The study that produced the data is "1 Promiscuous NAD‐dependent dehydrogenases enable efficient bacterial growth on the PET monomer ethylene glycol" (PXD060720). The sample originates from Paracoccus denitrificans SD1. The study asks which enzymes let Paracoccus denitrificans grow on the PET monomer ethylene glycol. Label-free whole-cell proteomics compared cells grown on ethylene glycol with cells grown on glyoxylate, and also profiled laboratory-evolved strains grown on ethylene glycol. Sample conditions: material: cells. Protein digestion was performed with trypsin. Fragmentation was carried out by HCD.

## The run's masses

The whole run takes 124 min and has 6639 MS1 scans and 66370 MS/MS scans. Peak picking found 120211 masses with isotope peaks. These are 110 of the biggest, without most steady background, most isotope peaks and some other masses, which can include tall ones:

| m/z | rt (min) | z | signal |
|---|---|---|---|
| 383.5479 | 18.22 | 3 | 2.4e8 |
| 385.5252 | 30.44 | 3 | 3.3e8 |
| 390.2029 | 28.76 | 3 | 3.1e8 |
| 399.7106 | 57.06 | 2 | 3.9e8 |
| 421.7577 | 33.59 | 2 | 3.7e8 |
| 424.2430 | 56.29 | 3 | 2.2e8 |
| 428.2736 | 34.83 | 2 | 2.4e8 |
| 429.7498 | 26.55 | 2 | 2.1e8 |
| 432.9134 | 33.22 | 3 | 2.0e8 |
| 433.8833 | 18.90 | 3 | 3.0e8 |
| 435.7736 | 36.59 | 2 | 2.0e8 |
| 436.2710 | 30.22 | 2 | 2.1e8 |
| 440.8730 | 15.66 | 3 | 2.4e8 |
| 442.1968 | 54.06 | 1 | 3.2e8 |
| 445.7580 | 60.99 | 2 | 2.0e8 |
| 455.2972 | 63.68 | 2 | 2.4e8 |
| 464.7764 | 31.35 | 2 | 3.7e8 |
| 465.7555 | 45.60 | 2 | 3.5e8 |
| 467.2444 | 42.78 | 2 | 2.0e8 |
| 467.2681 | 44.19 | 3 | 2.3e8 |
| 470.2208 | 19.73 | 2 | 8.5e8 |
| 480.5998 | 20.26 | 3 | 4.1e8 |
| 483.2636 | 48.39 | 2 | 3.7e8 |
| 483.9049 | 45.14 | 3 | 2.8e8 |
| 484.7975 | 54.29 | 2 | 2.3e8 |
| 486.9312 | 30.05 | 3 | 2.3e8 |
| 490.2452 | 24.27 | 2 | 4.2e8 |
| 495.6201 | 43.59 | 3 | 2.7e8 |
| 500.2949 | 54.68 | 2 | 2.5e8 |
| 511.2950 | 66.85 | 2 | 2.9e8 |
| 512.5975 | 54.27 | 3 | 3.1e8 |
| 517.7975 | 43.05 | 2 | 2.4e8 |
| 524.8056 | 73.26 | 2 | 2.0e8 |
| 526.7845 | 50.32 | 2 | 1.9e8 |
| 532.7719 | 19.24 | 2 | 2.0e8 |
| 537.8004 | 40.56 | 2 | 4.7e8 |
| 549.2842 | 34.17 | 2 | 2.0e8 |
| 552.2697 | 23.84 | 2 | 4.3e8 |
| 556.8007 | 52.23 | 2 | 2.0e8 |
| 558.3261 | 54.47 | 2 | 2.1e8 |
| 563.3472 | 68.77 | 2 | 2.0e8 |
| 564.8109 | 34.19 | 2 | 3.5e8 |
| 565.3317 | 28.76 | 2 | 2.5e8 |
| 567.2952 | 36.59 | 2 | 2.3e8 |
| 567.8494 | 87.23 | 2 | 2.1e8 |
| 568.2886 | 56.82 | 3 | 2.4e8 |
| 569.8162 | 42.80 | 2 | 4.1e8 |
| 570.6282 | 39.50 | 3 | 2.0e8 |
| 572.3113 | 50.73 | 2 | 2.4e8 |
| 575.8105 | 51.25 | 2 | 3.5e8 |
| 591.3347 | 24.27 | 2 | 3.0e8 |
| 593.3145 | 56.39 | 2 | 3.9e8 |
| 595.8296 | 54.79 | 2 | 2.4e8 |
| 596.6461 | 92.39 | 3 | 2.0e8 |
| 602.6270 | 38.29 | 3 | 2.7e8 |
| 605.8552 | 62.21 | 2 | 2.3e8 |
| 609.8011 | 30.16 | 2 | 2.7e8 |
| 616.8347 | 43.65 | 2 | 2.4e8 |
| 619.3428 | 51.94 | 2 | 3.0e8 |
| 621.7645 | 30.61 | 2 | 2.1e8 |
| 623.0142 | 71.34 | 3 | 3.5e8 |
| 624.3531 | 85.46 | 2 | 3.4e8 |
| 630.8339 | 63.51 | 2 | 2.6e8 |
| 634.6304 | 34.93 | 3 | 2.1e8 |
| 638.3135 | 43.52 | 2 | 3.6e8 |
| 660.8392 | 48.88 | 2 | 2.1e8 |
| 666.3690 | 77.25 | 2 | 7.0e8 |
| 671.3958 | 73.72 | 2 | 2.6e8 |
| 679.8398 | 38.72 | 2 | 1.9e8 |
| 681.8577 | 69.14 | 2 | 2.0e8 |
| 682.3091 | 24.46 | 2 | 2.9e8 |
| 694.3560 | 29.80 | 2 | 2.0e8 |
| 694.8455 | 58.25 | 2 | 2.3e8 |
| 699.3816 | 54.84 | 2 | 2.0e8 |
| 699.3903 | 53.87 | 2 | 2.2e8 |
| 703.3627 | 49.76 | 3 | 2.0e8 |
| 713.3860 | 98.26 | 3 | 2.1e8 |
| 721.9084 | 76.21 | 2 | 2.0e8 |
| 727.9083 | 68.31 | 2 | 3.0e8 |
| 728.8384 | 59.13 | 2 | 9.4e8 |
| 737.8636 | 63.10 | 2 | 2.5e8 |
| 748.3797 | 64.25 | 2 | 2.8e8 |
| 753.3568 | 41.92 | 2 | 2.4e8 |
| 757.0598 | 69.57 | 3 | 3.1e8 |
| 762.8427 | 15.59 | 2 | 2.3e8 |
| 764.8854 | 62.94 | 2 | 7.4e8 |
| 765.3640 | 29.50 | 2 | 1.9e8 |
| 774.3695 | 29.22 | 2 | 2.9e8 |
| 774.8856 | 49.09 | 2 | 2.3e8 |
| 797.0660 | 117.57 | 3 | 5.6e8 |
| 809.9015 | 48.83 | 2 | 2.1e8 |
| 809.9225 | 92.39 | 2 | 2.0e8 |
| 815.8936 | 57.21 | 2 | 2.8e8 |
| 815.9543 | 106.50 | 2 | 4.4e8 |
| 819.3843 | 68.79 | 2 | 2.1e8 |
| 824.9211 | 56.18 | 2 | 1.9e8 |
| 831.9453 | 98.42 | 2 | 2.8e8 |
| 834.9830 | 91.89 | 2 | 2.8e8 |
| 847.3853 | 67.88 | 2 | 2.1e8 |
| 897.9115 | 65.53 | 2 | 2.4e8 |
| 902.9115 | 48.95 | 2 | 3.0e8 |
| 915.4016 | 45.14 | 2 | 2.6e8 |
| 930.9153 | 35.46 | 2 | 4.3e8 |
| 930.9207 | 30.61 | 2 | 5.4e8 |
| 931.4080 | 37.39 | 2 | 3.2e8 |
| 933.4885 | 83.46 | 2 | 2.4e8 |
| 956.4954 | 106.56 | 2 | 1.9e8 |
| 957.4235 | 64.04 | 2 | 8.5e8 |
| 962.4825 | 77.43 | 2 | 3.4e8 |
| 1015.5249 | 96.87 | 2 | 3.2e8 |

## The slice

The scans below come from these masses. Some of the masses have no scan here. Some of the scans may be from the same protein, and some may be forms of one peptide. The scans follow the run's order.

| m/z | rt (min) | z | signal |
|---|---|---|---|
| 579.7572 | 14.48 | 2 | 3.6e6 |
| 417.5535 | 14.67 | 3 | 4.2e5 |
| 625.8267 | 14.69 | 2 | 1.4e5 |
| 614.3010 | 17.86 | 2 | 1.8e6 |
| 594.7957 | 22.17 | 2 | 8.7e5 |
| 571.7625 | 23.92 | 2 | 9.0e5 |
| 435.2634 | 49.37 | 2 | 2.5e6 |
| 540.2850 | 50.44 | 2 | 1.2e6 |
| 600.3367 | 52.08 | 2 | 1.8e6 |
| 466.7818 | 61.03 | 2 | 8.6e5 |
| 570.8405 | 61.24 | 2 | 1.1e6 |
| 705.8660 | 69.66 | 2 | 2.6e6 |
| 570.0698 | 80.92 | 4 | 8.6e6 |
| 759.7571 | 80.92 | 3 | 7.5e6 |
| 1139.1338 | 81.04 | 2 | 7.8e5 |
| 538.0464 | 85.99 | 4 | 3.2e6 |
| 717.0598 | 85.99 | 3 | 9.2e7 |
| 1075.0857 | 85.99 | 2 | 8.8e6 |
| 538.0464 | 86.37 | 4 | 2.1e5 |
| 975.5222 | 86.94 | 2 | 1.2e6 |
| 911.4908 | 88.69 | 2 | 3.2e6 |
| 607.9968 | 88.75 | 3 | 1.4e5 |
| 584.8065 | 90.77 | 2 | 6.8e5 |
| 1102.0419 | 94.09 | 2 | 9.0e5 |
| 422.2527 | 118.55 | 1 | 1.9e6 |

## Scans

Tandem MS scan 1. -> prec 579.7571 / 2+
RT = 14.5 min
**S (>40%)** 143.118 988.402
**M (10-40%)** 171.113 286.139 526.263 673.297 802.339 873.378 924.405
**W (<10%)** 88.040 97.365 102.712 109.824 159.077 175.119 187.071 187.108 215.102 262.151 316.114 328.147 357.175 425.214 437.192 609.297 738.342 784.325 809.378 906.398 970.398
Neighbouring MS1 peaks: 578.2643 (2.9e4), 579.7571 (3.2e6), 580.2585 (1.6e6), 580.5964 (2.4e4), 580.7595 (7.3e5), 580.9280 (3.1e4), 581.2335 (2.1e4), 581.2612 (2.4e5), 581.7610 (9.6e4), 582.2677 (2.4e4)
What it could be:
1. AVDAEM[Oxidation]TYSR (near certain)
From: Large ribosomal subunit protein bL20 (rplT, A1B4C1)
Annotated peaks: imm. D 88.040 | a2 143.118 | internal-DA-CO 159.077 | b2 171.113 | y1 175.119 | internal-DA 187.071 | internal-VD-CO 187.108 | internal-VD 215.102 | y2 262.151 | b3 286.139 | internal-DAE 316.114 | y5-H2O++ 328.147 | b4 357.175 | y3 425.214 | y7++ 437.192 | y4 526.263 | y5-CH4SO 609.297 | y5 673.297 | y6-CH4SO 738.342 | y6-H2O 784.325 | y6 802.339 | y7-CH4SO 809.378 | y7 873.378 | y8-CH4SO 924.405 | y8-H2O 970.398 | y8 988.402

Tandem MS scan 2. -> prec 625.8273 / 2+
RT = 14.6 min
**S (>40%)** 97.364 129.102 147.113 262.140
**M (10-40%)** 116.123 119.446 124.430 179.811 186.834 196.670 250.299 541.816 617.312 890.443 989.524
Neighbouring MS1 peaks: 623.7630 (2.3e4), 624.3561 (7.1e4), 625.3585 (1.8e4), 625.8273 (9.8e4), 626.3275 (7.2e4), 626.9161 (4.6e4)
What it could be:
1. NFRTATQAVDK (very likely)
From: Large ribosomal subunit protein bL20 (rplT, A1B4C1)
Annotated peaks: y1-H2O 129.102 | y1 147.113 | y2 262.140 | prec-NH3++ 617.312 | b8 890.443 | b9 989.524

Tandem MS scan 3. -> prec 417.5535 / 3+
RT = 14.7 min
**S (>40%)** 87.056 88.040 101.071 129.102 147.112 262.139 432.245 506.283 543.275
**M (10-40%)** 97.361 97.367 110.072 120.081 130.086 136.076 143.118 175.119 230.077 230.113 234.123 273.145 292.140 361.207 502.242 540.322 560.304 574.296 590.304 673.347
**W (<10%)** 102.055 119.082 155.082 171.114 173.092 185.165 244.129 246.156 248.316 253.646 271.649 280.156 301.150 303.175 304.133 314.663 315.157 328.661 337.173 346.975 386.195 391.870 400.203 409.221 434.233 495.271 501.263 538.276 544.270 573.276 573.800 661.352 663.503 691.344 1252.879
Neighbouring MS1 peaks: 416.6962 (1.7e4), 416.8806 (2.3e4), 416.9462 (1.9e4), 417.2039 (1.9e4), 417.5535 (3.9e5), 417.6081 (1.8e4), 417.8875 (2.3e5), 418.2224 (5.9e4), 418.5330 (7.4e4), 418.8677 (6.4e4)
What it could be:
1. NFRTATQAVDK (near certain)
From: Large ribosomal subunit protein bL20 (rplT, A1B4C1)
Annotated peaks: a1 87.056 | imm. D 88.040 | imm. Q 101.071 | imm. F 120.081 | y1-H2O 129.102 | y1-NH3 130.086 | internal-AV-CO 143.118 | y1 147.112 | internal-TA-H2O 155.082 | internal-AV 171.114 | internal-TA 173.092 | internal-TQ 230.113 | a2 234.123 | y2-H2O 244.129 | y2 262.139 | y5-H2O++ 271.649 | internal-ATQ 301.150 | b6-H2O++ 337.173 | y3 361.207 | b3-H2O 400.203 | y4 432.245 | b4-H2O 501.263 | b4-NH3 502.242 | y5-NH3 543.275 | y5 560.304 | b5-NH3 573.276 | b5 590.304 | y6 661.352 | b6-H2O 673.347 | b6 691.344

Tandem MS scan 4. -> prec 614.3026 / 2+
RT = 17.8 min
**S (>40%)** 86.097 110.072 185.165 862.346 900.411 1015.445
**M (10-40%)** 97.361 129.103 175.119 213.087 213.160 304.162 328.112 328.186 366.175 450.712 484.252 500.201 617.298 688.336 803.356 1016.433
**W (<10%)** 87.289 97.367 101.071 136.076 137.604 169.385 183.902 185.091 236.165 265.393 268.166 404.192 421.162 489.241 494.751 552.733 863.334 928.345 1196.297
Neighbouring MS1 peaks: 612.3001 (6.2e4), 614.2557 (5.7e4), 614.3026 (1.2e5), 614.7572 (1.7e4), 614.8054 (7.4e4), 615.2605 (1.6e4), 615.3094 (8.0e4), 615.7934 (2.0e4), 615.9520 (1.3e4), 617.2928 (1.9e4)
What it could be:
1. LVDPDAQANER (near certain)
From: Type VI secretion system contractile sheath large subunit (Pden_2444, A1B4T7)
Annotated peaks: imm. L/I 86.097 | imm. Q 101.071 | y1 175.119 | internal-DP-CO 185.091 | a2 185.165 | internal-DP 213.087 | b2 213.160 | y2 304.162 | internal-DPD 328.112 | b3 328.186 | y8++ 450.712 | y4 489.241 | y5 617.298 | y6 688.336 | y7 803.356 | y8 900.411 | y9 1015.445

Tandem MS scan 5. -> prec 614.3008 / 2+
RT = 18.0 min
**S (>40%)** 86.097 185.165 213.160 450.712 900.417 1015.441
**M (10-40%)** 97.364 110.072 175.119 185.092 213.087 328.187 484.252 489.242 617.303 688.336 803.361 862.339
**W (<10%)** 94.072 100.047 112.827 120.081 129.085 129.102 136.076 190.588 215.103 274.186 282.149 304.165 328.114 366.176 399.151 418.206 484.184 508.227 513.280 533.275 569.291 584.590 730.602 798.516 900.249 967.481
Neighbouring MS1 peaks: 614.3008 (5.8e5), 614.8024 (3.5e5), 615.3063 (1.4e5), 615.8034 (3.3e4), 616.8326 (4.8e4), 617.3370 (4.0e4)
The same precursor as scan 4 and at about the same time. The peaks in common include that scan's y2, y4, y5, y6, y7, y8, y8++ and y9.
What it could be:
1. LVDPDAQANER (near certain)
From: Type VI secretion system contractile sheath large subunit (Pden_2444, A1B4T7)
Annotated peaks: imm. L/I 86.097 | y1 175.119 | internal-DP-CO 185.092 | a2 185.165 | internal-DP 213.087 | b2 213.160 | internal-VD 215.103 | y2 304.165 | internal-DPD 328.114 | b3 328.187 | internal-DPDA 399.151 | y3 418.206 | y8++ 450.712 | y4 489.242 | y9++ 508.227 | y5 617.303 | y6 688.336 | y7 803.361 | y8 900.417 | y9 1015.441

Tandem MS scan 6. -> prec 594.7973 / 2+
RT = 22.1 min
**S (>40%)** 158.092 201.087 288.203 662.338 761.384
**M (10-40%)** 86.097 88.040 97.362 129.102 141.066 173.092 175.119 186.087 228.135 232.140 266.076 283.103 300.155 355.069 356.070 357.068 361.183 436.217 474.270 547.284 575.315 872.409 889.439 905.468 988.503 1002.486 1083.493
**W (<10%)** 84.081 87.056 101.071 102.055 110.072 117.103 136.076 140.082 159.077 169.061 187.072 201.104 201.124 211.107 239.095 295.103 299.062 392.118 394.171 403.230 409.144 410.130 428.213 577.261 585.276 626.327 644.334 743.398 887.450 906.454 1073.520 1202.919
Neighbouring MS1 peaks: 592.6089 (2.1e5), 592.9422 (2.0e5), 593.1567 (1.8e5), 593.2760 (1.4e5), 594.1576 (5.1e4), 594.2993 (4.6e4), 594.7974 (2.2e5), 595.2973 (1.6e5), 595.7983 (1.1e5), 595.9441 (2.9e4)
What it could be:
1. AEVQVDSVEGR (near certain)
From: Type VI secretion system contractile sheath large subunit (Pden_2444, A1B4T7)
Annotated peaks: imm. D 88.040 | imm. Q 101.071 | imm. E 102.055 | y1-NH3 158.092 | a2 173.092 | y1 175.119 | b2 201.087 | y2 232.140 | b3 300.155 | y3 361.183 | b4 428.213 | y8-H2O++ 436.217 | y5 547.284 | y7 761.384 | y8-NH3 872.409 | y8 889.439 | y9 988.503

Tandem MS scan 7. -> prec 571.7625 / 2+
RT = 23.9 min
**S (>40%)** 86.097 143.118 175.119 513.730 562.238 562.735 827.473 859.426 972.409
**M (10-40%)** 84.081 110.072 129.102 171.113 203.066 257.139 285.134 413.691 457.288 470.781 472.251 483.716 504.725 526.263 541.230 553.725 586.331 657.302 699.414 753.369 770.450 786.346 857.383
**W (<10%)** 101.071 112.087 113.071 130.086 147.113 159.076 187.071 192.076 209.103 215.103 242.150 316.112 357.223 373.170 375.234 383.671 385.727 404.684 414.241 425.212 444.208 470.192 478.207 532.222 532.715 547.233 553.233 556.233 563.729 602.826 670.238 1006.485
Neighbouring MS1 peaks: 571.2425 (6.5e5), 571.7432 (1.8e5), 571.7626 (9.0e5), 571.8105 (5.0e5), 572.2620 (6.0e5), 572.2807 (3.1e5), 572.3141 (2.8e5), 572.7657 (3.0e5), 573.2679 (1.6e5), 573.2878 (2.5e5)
Compared with scan 1, this peptide measures about 15.99 Da lighter. Recurring here: that scan's b2, y1, y3 and y4. Shifted by that mass: that scan's y5 to 657.302, y6 to 786.346, y7 to 857.383, y8 to 972.409.
What it could be:
1. AVDAEMTYSR (near certain)
From: Large ribosomal subunit protein bL20 (rplT, A1B4C1)
Annotated peaks: imm. R-NH3 112.087 | a2 143.118 | b2 171.113 | y1 175.119 | internal-DAE 316.112 | y3 425.212 | y4 526.263 | y5 657.302 | y6 786.346 | y7 857.383 | y8 972.409
Probably mixed in: SDIGALEPGKR, 2+, precursor 571.81. Ions: b2 203.066 | b4 373.170 | b5 444.208 | y4 457.288 | y5 586.331 | y6 699.414 | y7 770.450 | y8 827.473

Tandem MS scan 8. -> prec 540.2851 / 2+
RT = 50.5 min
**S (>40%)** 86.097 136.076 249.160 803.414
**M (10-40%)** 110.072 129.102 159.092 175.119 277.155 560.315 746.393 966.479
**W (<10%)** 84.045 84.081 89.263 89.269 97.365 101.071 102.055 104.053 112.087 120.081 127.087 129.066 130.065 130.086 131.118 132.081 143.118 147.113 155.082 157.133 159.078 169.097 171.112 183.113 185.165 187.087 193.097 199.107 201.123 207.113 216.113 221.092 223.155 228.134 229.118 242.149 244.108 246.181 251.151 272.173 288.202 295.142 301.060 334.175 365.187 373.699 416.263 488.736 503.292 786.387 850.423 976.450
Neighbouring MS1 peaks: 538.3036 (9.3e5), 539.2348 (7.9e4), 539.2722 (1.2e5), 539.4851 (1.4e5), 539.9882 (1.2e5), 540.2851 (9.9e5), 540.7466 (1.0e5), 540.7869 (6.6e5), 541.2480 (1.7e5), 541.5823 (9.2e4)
What it could be:
1. LYGWGSQIR (near certain)
From: Type VI secretion system contractile sheath large subunit (Pden_2444, A1B4T7)
Annotated peaks: imm. Q-NH3 84.045 | imm. L/I 86.097 | imm. Q 101.071 | imm. R-NH3 112.087 | imm. Y 136.076 | imm. W 159.092 | y1 175.119 | internal-YG-CO 193.097 | internal-GW-CO 216.113 | internal-YG 221.092 | internal-QI 242.149 | internal-GW 244.108 | a2 249.160 | b2 277.155 | y2 288.202 | b3 334.175 | y6-NH3++ 365.187 | y6++ 373.699 | y3 416.263 | y4 503.292 | y5 560.315 | y6 746.393 | y7-NH3 786.387 | y7 803.414 | y8 966.479

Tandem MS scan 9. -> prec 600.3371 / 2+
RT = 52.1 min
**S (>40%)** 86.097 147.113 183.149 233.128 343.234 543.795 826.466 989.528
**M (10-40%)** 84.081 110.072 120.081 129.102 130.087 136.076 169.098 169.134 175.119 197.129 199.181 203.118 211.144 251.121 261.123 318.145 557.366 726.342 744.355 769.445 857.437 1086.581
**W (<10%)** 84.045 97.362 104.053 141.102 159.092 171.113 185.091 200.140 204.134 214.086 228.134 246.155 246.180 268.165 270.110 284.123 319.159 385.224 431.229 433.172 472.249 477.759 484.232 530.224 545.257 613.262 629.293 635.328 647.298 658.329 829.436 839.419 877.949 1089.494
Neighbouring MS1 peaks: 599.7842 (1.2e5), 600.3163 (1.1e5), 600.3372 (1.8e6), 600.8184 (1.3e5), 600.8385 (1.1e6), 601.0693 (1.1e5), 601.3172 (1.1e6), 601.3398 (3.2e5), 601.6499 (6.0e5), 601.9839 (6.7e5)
What it could be:
1. LPYGPDTIPVK (near certain)
From: Type VI secretion system contractile sheath large subunit (Pden_2444, A1B4T7)
Annotated peaks: imm. K-NH3 84.081 | imm. L/I 86.097 | y1-H2O 129.102 | y1-NH3 130.087 | imm. Y 136.076 | y1 147.113 | internal-PV-CO 169.134 | a2 183.149 | internal-PV 197.129 | b2 211.144 | internal-PY-CO 233.128 | y2 246.180 | internal-PY 261.123 | internal-GPD 270.110 | internal-PYG 318.145 | y3 343.234 | y7++ 385.224 | b4 431.229 | internal-YGPD 433.172 | internal-PYGPD 530.224 | y10++ 543.795 | y5 557.366 | b7-H2O 726.342 | b7 744.355 | y7 769.445 | y8 826.466 | b8 857.437 | y9 989.528 | y10 1086.581

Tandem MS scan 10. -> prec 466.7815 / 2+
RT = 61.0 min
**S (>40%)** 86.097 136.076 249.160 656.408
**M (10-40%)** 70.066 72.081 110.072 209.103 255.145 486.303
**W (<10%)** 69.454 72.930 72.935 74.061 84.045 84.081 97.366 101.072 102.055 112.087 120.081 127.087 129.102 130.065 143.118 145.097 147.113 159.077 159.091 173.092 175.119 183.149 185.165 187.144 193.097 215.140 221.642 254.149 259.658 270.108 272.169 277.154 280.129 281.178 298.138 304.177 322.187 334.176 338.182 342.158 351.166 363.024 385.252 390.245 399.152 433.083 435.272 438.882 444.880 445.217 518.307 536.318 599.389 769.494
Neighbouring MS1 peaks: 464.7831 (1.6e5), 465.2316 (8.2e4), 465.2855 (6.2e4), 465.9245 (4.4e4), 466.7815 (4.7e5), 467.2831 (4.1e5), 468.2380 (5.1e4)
What it could be:
1. YIGLTLPR (near certain)
From: Type VI secretion system contractile sheath large subunit (Pden_2444, A1B4T7)
Annotated peaks: imm. P 70.066 | imm. T 74.061 | imm. L/I 86.097 | imm. R-NH3 112.087 | imm. Y 136.076 | y1 175.119 | internal-LT-CO 187.144 | internal-LT 215.140 | a2 249.160 | y2-NH3 255.145 | y2 272.169 | b2 277.154 | b3 334.176 | y3 385.252 | y4 486.303 | y5 599.389 | y6 656.408 | y7 769.494

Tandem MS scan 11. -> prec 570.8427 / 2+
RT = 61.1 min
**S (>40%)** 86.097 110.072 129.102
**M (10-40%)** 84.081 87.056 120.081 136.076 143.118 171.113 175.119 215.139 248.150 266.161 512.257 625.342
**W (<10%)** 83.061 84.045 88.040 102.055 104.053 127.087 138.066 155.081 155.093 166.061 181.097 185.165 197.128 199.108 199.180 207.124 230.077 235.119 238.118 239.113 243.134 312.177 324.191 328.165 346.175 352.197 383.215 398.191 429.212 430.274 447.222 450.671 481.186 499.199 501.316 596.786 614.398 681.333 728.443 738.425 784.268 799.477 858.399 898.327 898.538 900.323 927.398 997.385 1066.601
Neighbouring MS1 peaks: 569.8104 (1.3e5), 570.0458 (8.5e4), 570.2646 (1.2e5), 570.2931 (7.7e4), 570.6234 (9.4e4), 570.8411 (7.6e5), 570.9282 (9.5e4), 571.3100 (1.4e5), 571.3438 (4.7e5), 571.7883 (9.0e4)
What it could be:
1. ELVANLALAAR (near certain)
From: Type VI secretion system contractile sheath large subunit (Pden_2444, A1B4T7)
Annotated peaks: imm. E-H2O 84.045 | imm. L/I 86.097 | imm. N 87.056 | a1 102.055 | y1 175.119 | a2 215.139 | b2 243.134 | b3-H2O 324.191 | y4 430.274 | y5 501.316 | y6 614.398 | y7 728.443 | y8 799.477 | y9 898.538

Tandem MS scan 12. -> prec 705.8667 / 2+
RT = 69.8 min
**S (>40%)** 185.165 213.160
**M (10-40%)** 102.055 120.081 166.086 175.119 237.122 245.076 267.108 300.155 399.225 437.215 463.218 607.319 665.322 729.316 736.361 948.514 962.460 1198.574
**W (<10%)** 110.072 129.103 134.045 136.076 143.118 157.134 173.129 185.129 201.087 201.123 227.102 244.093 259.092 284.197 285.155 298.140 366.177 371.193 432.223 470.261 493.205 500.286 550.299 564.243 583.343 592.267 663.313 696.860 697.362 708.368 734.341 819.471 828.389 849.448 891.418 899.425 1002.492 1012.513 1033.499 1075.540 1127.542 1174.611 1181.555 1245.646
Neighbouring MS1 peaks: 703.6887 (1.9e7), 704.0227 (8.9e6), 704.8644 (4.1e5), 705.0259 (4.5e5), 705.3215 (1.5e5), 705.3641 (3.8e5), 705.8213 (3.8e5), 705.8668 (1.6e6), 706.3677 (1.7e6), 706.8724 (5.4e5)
What it could be:
1. VLADLAVHEPEAF (near certain)
From: Large ribosomal subunit protein bL20 (rplT, A1B4C1)
Annotated peaks: imm. E 102.055 | imm. H 110.072 | imm. F 120.081 | internal-LA-CO 157.134 | y1 166.086 | internal-LA 185.129 | a2 185.165 | internal-EA 201.087 | b2 213.160 | internal-EP 227.102 | y2 237.122 | internal-HE 267.108 | b3 284.197 | internal-PEA 298.140 | internal-LAD 300.155 | internal-VHE 366.177 | internal-ADLA 371.193 | b4 399.225 | internal-AVHE 437.215 | y4 463.218 | internal-HEPE 493.205 | b6 583.343 | y5 592.267 | prec-H2O++ 696.860 | y6 729.316 | b8 819.471 | y7 828.389 | y8 899.425 | b9 948.514 | y9 1012.513 | y10 1127.542 | b11 1174.611 | y11 1198.574 | b12 1245.646

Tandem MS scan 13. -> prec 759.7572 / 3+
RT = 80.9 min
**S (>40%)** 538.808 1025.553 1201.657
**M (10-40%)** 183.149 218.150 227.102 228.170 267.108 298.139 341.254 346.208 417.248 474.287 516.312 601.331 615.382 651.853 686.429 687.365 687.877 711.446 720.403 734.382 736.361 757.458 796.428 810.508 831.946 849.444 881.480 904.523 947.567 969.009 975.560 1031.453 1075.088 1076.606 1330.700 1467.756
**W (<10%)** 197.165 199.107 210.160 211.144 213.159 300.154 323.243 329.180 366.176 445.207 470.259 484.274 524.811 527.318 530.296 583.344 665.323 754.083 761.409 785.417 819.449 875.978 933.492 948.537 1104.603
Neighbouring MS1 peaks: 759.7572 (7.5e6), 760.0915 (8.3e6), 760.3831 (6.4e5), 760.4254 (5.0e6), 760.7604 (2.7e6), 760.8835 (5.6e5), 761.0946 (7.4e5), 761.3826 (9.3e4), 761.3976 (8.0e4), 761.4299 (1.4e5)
What it could be:
1. KVLADLAVHEPEAFAAVVAQAK (near certain)
From: Large ribosomal subunit protein bL20 (rplT, A1B4C1)
Annotated peaks: internal-EP-CO 199.107 | b2-H2O 210.160 | b2-NH3 211.144 | internal-VL 213.159 | y2 218.150 | internal-EP 227.102 | b2 228.170 | internal-HE 267.108 | internal-PEA 298.139 | internal-LAD 300.154 | b3-H2O 323.243 | y3-NH3 329.180 | b3 341.254 | y3 346.208 | internal-VHE 366.176 | y4 417.248 | internal-PEAF 445.207 | b9++ 474.287 | y5 516.312 | b5 527.318 | b10-NH3++ 530.296 | b10++ 538.808 | y12++ 601.331 | y6 615.382 | b12++ 651.853 | b7 711.446 | y14++ 734.382 | prec-NH3+++ 754.083 | y8 757.458 | b15++ 796.428 | b8 810.508 | b16++ 831.946 | y17++ 875.978 | b17++ 881.480 | y9 904.523 | y18++ 933.492 | b9 947.567 | y19++ 969.009 | y10 975.560 | y20++ 1025.553 | y21++ 1075.088 | b10 1076.606 | y11 1104.603 | y12 1201.657 | y13 1330.700 | y14 1467.756

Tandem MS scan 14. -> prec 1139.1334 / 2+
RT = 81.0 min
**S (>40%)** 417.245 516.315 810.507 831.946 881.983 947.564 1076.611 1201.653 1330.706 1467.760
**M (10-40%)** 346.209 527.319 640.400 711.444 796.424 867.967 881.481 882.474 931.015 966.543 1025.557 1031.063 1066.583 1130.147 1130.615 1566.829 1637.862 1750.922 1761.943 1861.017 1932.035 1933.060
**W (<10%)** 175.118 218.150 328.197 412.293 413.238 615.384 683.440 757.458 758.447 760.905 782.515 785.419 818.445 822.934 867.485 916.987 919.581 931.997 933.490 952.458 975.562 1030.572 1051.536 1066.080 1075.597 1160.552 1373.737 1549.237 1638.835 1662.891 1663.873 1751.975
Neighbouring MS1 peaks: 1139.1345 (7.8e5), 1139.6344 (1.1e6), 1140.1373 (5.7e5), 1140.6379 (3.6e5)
Same neutral mass as scan 13, at another charge and at about the same time. Shared peaks include that scan's y6, y8, y10, y12, y13, y14, y18++ and y20++.
What it could be:
1. KVLADLAVHEPEAFAAVVAQAK (near certain)
From: Large ribosomal subunit protein bL20 (rplT, A1B4C1)
Annotated peaks: y2 218.150 | y3-H2O 328.197 | y3 346.209 | b4 412.293 | internal-LADL 413.238 | y4 417.245 | y5 516.315 | b5 527.319 | y6 615.384 | b6 640.400 | a7 683.440 | b7 711.444 | y8 757.458 | b14++ 760.905 | a8 782.515 | b15++ 796.424 | b8 810.507 | b16-H2O++ 822.934 | b16++ 831.946 | b17++ 881.481 | b17++ isotope 881.983 | b18++ 931.015 | y18++ 933.490 | b9 947.564 | b19++ 966.543 | y10 975.562 | y20++ 1025.557 | b20++ 1030.572 | b21++ 1066.080 | y21-NH3++ 1066.583 | b10 1076.611 | prec-NH3++ 1130.615 | y12 1201.653 | y13 1330.706 | b13 1373.737 | y14 1467.760 | y15 1566.829 | y16 1637.862 | b16 1662.891 | b17 1761.943 | b18 1861.017 | b19 1932.035

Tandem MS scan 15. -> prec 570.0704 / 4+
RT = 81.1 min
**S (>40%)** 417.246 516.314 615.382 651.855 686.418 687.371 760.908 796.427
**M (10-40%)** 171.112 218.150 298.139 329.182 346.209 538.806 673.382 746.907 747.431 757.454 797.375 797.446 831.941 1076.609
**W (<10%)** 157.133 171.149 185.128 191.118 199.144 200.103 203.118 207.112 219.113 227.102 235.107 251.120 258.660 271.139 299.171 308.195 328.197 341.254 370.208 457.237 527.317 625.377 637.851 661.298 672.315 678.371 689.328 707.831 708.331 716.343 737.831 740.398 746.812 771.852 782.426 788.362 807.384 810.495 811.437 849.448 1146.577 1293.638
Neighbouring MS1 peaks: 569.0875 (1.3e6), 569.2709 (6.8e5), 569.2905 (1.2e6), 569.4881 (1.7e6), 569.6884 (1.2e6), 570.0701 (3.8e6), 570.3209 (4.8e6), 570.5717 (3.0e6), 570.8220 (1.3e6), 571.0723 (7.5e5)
Same neutral mass as scan 14, at another charge and at about the same time. Recurring here: that scan's b15++, b16++, y2, y3, y4, y5, y6 and y8.
What it could be:
1. KVLADLAVHEPEAFAAVVAQAK (near certain)
From: Large ribosomal subunit protein bL20 (rplT, A1B4C1)
Annotated peaks: internal-LA-CO 157.133 | internal-AV 171.112 | internal-VV-CO 171.149 | internal-LA 185.128 | internal-AF-CO 191.118 | internal-VV 199.144 | internal-AQ 200.103 | y2 218.150 | internal-AF 219.113 | internal-EP 227.102 | y5++ 258.660 | internal-AQA 271.139 | internal-PEA 298.139 | internal-VAQ 299.171 | y6++ 308.195 | y3-H2O 328.197 | y3-NH3 329.182 | b3 341.254 | y3 346.209 | internal-VAQA 370.208 | y4 417.246 | y5 516.314 | b5 527.317 | b10++ 538.806 | y6 615.382 | b12++ 651.855 | b13-H2O++ 678.371 | y7 686.418 | b13++ 687.371 | y8 757.454 | b14++ 760.908 | b15++ 796.427 | b16++ 831.941 | b10 1076.609

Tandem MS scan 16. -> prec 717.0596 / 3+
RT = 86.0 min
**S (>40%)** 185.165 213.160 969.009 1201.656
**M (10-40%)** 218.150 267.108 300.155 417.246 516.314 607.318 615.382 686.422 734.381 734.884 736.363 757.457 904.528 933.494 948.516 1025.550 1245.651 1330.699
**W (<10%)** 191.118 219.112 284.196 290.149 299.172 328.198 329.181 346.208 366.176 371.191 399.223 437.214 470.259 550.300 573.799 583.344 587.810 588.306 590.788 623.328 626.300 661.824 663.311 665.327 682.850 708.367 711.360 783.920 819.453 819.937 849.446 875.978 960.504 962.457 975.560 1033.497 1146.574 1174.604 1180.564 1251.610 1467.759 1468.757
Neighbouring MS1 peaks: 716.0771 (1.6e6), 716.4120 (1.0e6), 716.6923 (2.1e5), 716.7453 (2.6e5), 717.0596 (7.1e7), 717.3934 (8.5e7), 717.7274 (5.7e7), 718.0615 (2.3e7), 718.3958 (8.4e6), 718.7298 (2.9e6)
Compared with scan 13, this peptide measures about 128.09 Da lighter. The peaks in common include scan 13's y12, y13, y14, y14++, y17++, y18++, y19++ and y20++. Shifted by that mass, divided by the ion's charge: that scan's b3 to 213.160 (b2 here), b5 to 399.223 (b4 here), b7 to 583.344 (b6 here), b10 to 948.516 (b9 here), b12++ to 587.810 (b11++ here).
What it could be:
1. VLADLAVHEPEAFAAVVAQAK (near certain)
From: Large ribosomal subunit protein bL20 (rplT, A1B4C1)
Annotated peaks: a2 185.165 | internal-AF-CO 191.118 | b2 213.160 | y2 218.150 | internal-AF 219.112 | internal-HE 267.108 | b3 284.196 | internal-AFA 290.149 | internal-VAQ 299.172 | internal-LAD 300.155 | y3-H2O 328.198 | y3-NH3 329.181 | y3 346.208 | internal-VHE 366.176 | internal-ADLA 371.191 | b4 399.223 | y4 417.246 | internal-AVHE 437.214 | y5 516.314 | b6 583.344 | b11++ 587.810 | b11++ isotope 588.306 | y6 615.382 | b12++ 623.328 | y7 686.422 | y14++ 734.381 | y14++ isotope 734.884 | y8 757.457 | y15++ 783.920 | y17++ 875.978 | y9 904.528 | y18++ 933.494 | b9 948.516 | y19-NH3++ 960.504 | y19++ 969.009 | y10 975.560 | y20++ 1025.550 | b11 1174.604 | y12 1201.656 | b12 1245.651 | y13 1330.699 | y14 1467.759 | y14 isotope 1468.757

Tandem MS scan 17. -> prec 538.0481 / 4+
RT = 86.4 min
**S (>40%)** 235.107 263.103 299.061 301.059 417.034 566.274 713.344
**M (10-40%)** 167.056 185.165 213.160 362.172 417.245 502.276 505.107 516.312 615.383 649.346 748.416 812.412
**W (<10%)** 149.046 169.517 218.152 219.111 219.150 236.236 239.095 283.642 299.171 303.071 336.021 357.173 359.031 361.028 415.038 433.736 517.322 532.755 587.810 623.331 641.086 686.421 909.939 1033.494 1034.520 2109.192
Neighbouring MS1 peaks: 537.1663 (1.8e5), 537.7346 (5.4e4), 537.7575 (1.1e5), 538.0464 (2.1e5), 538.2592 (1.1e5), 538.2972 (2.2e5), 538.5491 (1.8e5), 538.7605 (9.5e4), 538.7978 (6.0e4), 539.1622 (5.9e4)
The same neutral mass as scan 16, at another charge and at about the same time. Shared peaks include that scan's b2, b11++, b12++, y2, y4, y5, y6 and y7.
What it could be:
1. VLADLAVHEPEAFAAVVAQAK (very likely)
From: Large ribosomal subunit protein bL20 (rplT, A1B4C1)
Annotated peaks: a2 185.165 | b2 213.160 | y2 218.152 | y4 417.245 | y5 516.312 | b11++ 587.810 | y6 615.383 | b12++ 623.331 | y7 686.421

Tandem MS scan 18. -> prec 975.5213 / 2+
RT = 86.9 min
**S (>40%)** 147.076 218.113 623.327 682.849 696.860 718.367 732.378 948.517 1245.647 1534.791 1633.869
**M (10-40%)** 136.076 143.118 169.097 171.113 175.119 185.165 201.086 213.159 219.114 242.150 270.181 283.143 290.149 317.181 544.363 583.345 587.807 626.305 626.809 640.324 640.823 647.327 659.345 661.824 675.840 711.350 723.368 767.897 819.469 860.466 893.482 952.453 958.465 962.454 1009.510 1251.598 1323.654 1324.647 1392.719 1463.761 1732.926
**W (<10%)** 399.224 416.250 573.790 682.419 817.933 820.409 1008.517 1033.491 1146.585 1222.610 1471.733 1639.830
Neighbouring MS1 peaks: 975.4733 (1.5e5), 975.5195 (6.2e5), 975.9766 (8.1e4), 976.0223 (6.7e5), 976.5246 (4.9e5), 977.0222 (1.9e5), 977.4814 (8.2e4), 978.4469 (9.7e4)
Against scan 16, this peptide measures about 199.13 Da lighter. The peaks in common include that scan's b2, b4, b6, b9, b11++, b12 and b12++. Moved by the same mass: scan 16's y3 to 147.076 (y1 here), y4 to 218.113 (y2 here), y5 to 317.181 (y3 here), y6 to 416.250 (y4 here).
What it could be:
1. VLADLAVHEPEAFAAVVAQ (near certain)
From: Large ribosomal subunit protein bL20 (rplT, A1B4C1)
Annotated peaks: internal-AV-CO 143.118 | y1 147.076 | internal-AV 171.113 | a2 185.165 | y2-NH3 201.086 | b2 213.159 | y2 218.113 | internal-AF 219.114 | internal-AAV 242.150 | internal-AVV 270.181 | internal-AFA 290.149 | y3 317.181 | b4 399.224 | y4 416.250 | b6 583.345 | b11++ 587.807 | b12++ 623.327 | y12-NH3++ 626.305 | y12-NH3++ isotope 626.809 | y13-NH3++ 675.840 | b7 682.419 | b13++ 696.860 | y14-NH3++ 711.350 | b14-H2O++ 723.368 | b14++ 732.378 | b15++ 767.897 | b8 819.469 | b18-H2O++ 893.482 | b9 948.517 | b12 1245.647 | y12-NH3 1251.598 | b13 1392.719 | b14 1463.761 | b15 1534.791 | b16 1633.869 | b17 1732.926

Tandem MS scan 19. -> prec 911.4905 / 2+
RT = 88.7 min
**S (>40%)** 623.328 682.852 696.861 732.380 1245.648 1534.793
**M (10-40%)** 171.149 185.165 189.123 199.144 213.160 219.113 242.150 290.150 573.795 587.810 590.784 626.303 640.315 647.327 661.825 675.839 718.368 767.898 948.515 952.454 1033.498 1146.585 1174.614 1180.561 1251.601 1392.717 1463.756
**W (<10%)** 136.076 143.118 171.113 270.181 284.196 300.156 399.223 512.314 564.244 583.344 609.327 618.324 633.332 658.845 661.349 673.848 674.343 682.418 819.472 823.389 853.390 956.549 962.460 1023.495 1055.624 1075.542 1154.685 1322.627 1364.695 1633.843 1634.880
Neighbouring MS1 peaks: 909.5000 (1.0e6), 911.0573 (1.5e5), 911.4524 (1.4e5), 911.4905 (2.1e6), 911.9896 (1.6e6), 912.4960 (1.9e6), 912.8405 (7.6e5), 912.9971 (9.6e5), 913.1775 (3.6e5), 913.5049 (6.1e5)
Relative to scan 18, this peptide measures about 128.06 Da lighter. Shared peaks include scan 18's b12, b12++, b13, b13++, b14, b14++, b15 and b15++. Moved by the same mass: that scan's y3 to 189.123 (y2 here).
What it could be:
1. VLADLAVHEPEAFAAVVA (near certain)
From: Large ribosomal subunit protein bL20 (rplT, A1B4C1)
Annotated peaks: y2-H2O 171.113 | internal-VV-CO 171.149 | a2 185.165 | y2 189.123 | internal-VV 199.144 | b2 213.160 | internal-AF 219.113 | internal-AAV 242.150 | y3-H2O 270.181 | b3 284.196 | internal-AFA 290.150 | internal-LAD 300.156 | b4 399.223 | b6 583.344 | b11++ 587.810 | b12++ 623.328 | b7 682.418 | b13++ 696.861 | b14++ 732.380 | b15++ 767.898 | b8 819.472 | b9 948.515 | b11 1174.614 | b12 1245.648 | b13 1392.717 | b14 1463.756 | b15 1534.793

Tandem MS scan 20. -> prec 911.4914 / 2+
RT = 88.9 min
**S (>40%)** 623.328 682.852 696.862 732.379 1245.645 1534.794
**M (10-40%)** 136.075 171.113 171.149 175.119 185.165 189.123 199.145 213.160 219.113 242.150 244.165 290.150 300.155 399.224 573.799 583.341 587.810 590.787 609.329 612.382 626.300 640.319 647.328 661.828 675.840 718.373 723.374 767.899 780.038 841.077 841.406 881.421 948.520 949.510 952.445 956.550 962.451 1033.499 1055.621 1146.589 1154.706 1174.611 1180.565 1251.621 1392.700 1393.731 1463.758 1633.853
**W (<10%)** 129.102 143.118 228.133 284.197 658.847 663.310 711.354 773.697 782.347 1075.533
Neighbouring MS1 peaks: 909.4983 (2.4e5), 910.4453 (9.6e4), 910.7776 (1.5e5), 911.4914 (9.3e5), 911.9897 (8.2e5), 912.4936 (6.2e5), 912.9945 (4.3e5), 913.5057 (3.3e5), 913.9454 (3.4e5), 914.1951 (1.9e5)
Same precursor as scan 19 and at about the same time. The peaks in common include that scan's b12, b12++, b13++, b14, b14++, b15, b15++ and y2.
What it could be:
1. VLADLAVHEPEAFAAVVA (near certain)
From: Large ribosomal subunit protein bL20 (rplT, A1B4C1)
Annotated peaks: y2-H2O 171.113 | internal-VV-CO 171.149 | a2 185.165 | y2 189.123 | internal-VV 199.145 | b2 213.160 | internal-AF 219.113 | internal-AAV 242.150 | b3 284.197 | internal-AFA 290.150 | internal-LAD 300.155 | b4 399.224 | b6 583.341 | b11++ 587.810 | b12++ 623.328 | b13++ 696.862 | b14-H2O++ 723.374 | b14++ 732.379 | b15++ 767.899 | b9 948.520 | b11 1174.611 | b12 1245.645 | b14 1463.758 | b15 1534.794 | b16 1633.853

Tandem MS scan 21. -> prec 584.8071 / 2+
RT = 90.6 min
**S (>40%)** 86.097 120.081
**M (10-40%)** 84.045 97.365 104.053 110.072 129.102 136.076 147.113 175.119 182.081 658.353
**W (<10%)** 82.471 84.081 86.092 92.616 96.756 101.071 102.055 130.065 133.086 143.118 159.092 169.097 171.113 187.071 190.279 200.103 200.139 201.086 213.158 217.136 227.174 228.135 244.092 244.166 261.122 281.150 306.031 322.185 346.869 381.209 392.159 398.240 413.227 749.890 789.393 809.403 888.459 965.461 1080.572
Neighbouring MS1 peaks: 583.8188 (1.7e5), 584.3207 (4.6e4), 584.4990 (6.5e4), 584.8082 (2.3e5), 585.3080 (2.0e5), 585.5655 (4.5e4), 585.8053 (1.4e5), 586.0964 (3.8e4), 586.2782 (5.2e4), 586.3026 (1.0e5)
What it could be: no peptide assigned

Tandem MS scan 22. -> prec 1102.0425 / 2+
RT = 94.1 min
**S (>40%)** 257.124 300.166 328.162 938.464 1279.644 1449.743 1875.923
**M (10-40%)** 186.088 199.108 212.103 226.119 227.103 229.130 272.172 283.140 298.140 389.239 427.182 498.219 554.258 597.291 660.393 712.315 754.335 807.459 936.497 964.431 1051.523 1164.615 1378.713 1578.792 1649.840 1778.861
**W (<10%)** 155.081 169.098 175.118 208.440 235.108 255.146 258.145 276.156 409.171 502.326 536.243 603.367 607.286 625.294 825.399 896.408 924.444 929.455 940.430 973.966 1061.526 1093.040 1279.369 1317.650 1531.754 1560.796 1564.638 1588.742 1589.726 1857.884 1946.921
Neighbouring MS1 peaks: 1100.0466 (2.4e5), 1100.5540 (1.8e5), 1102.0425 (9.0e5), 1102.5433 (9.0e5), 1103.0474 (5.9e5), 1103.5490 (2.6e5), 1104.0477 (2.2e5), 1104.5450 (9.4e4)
What it could be:
1. GAGAAPEAEAVDLDEFGTLLEK (near certain)
From: Type VI secretion system contractile sheath large subunit (Pden_2444, A1B4T7)
Annotated peaks: internal-AP 169.098 | b3 186.088 | internal-PE-CO 199.108 | internal-PE 227.103 | a4 229.130 | b4 257.124 | y2-H2O 258.145 | y2 276.156 | internal-APE 298.140 | a5 300.166 | b5 328.162 | y3 389.239 | internal-PEAE 427.182 | internal-PEAEA 498.219 | y4 502.326 | b7-H2O 536.243 | b7 554.258 | internal-PEAEAV 597.291 | y5 603.367 | b8-H2O 607.286 | b8 625.294 | y6 660.393 | b9 754.335 | y7 807.459 | b11 924.444 | y17-H2O++ 929.455 | y8 936.497 | y17++ 938.464 | y9 1051.523 | prec-H2O++ 1093.040 | y10 1164.615 | y11 1279.644 | y12 1378.713 | y13 1449.743 | y14-H2O 1560.796 | y14 1578.792 | y15 1649.840 | y16 1778.861 | y17-H2O 1857.884 | y17 1875.923

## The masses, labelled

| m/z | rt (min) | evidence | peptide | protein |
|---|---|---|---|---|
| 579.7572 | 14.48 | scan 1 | AVDAEM[Oxidation]TYSR | rplT |
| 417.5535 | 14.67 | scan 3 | NFRTATQAVDK | rplT |
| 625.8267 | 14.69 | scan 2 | NFRTATQAVDK | rplT |
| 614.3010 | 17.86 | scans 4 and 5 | LVDPDAQANER | Type VI secretion system contractile sheath large subunit (A1B4T7) |
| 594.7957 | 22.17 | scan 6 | AEVQVDSVEGR | Type VI secretion system contractile sheath large subunit (A1B4T7) |
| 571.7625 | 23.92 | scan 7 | AVDAEMTYSR | rplT |
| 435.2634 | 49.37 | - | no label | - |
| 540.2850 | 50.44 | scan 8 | LYGWGSQIR | Type VI secretion system contractile sheath large subunit (A1B4T7) |
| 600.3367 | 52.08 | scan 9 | LPYGPDTIPVK | Type VI secretion system contractile sheath large subunit (A1B4T7) |
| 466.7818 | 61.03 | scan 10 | YIGLTLPR | Type VI secretion system contractile sheath large subunit (A1B4T7) |
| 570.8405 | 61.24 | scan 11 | ELVANLALAAR | Type VI secretion system contractile sheath large subunit (A1B4T7) |
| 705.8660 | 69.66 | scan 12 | VLADLAVHEPEAF | rplT |
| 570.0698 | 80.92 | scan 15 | KVLADLAVHEPEAFAAVVAQAK | rplT |
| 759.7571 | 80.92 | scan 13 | KVLADLAVHEPEAFAAVVAQAK | rplT |
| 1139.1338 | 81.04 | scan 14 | KVLADLAVHEPEAFAAVVAQAK | rplT |
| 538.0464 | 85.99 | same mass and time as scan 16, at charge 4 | VLADLAVHEPEAFAAVVAQAK | rplT |
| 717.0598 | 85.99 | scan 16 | VLADLAVHEPEAFAAVVAQAK | rplT |
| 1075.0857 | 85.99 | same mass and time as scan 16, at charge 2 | VLADLAVHEPEAFAAVVAQAK | rplT |
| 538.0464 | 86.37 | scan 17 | VLADLAVHEPEAFAAVVAQAK | rplT |
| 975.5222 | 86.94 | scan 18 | VLADLAVHEPEAFAAVVAQ | rplT |
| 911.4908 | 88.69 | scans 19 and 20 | VLADLAVHEPEAFAAVVA | rplT |
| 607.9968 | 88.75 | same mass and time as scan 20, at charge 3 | VLADLAVHEPEAFAAVVA | rplT |
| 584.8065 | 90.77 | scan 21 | no label | - |
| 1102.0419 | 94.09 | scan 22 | GAGAAPEAEAVDLDEFGTLLEK | Type VI secretion system contractile sheath large subunit (A1B4T7) |
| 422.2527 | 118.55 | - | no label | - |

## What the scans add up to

- Scans 1, 2, 3, 7, 12, 13, 14, 15, 16, 17, 18, 19 and 20: 7 peptides of Large ribosomal subunit protein bL20 (rplT, A1B4C1). These scans cover residues 31-41, 71-80 and 95-116 of its 119 residues.
- Scans 4, 5, 6, 8, 9, 10, 11 and 22: 7 peptides of Type VI secretion system contractile sheath large subunit (Pden_2444, A1B4T7). These scans cover residues 8-29, 44-54, 242-249, 254-264, 298-306, 382-392 and 459-469 of its 504 residues.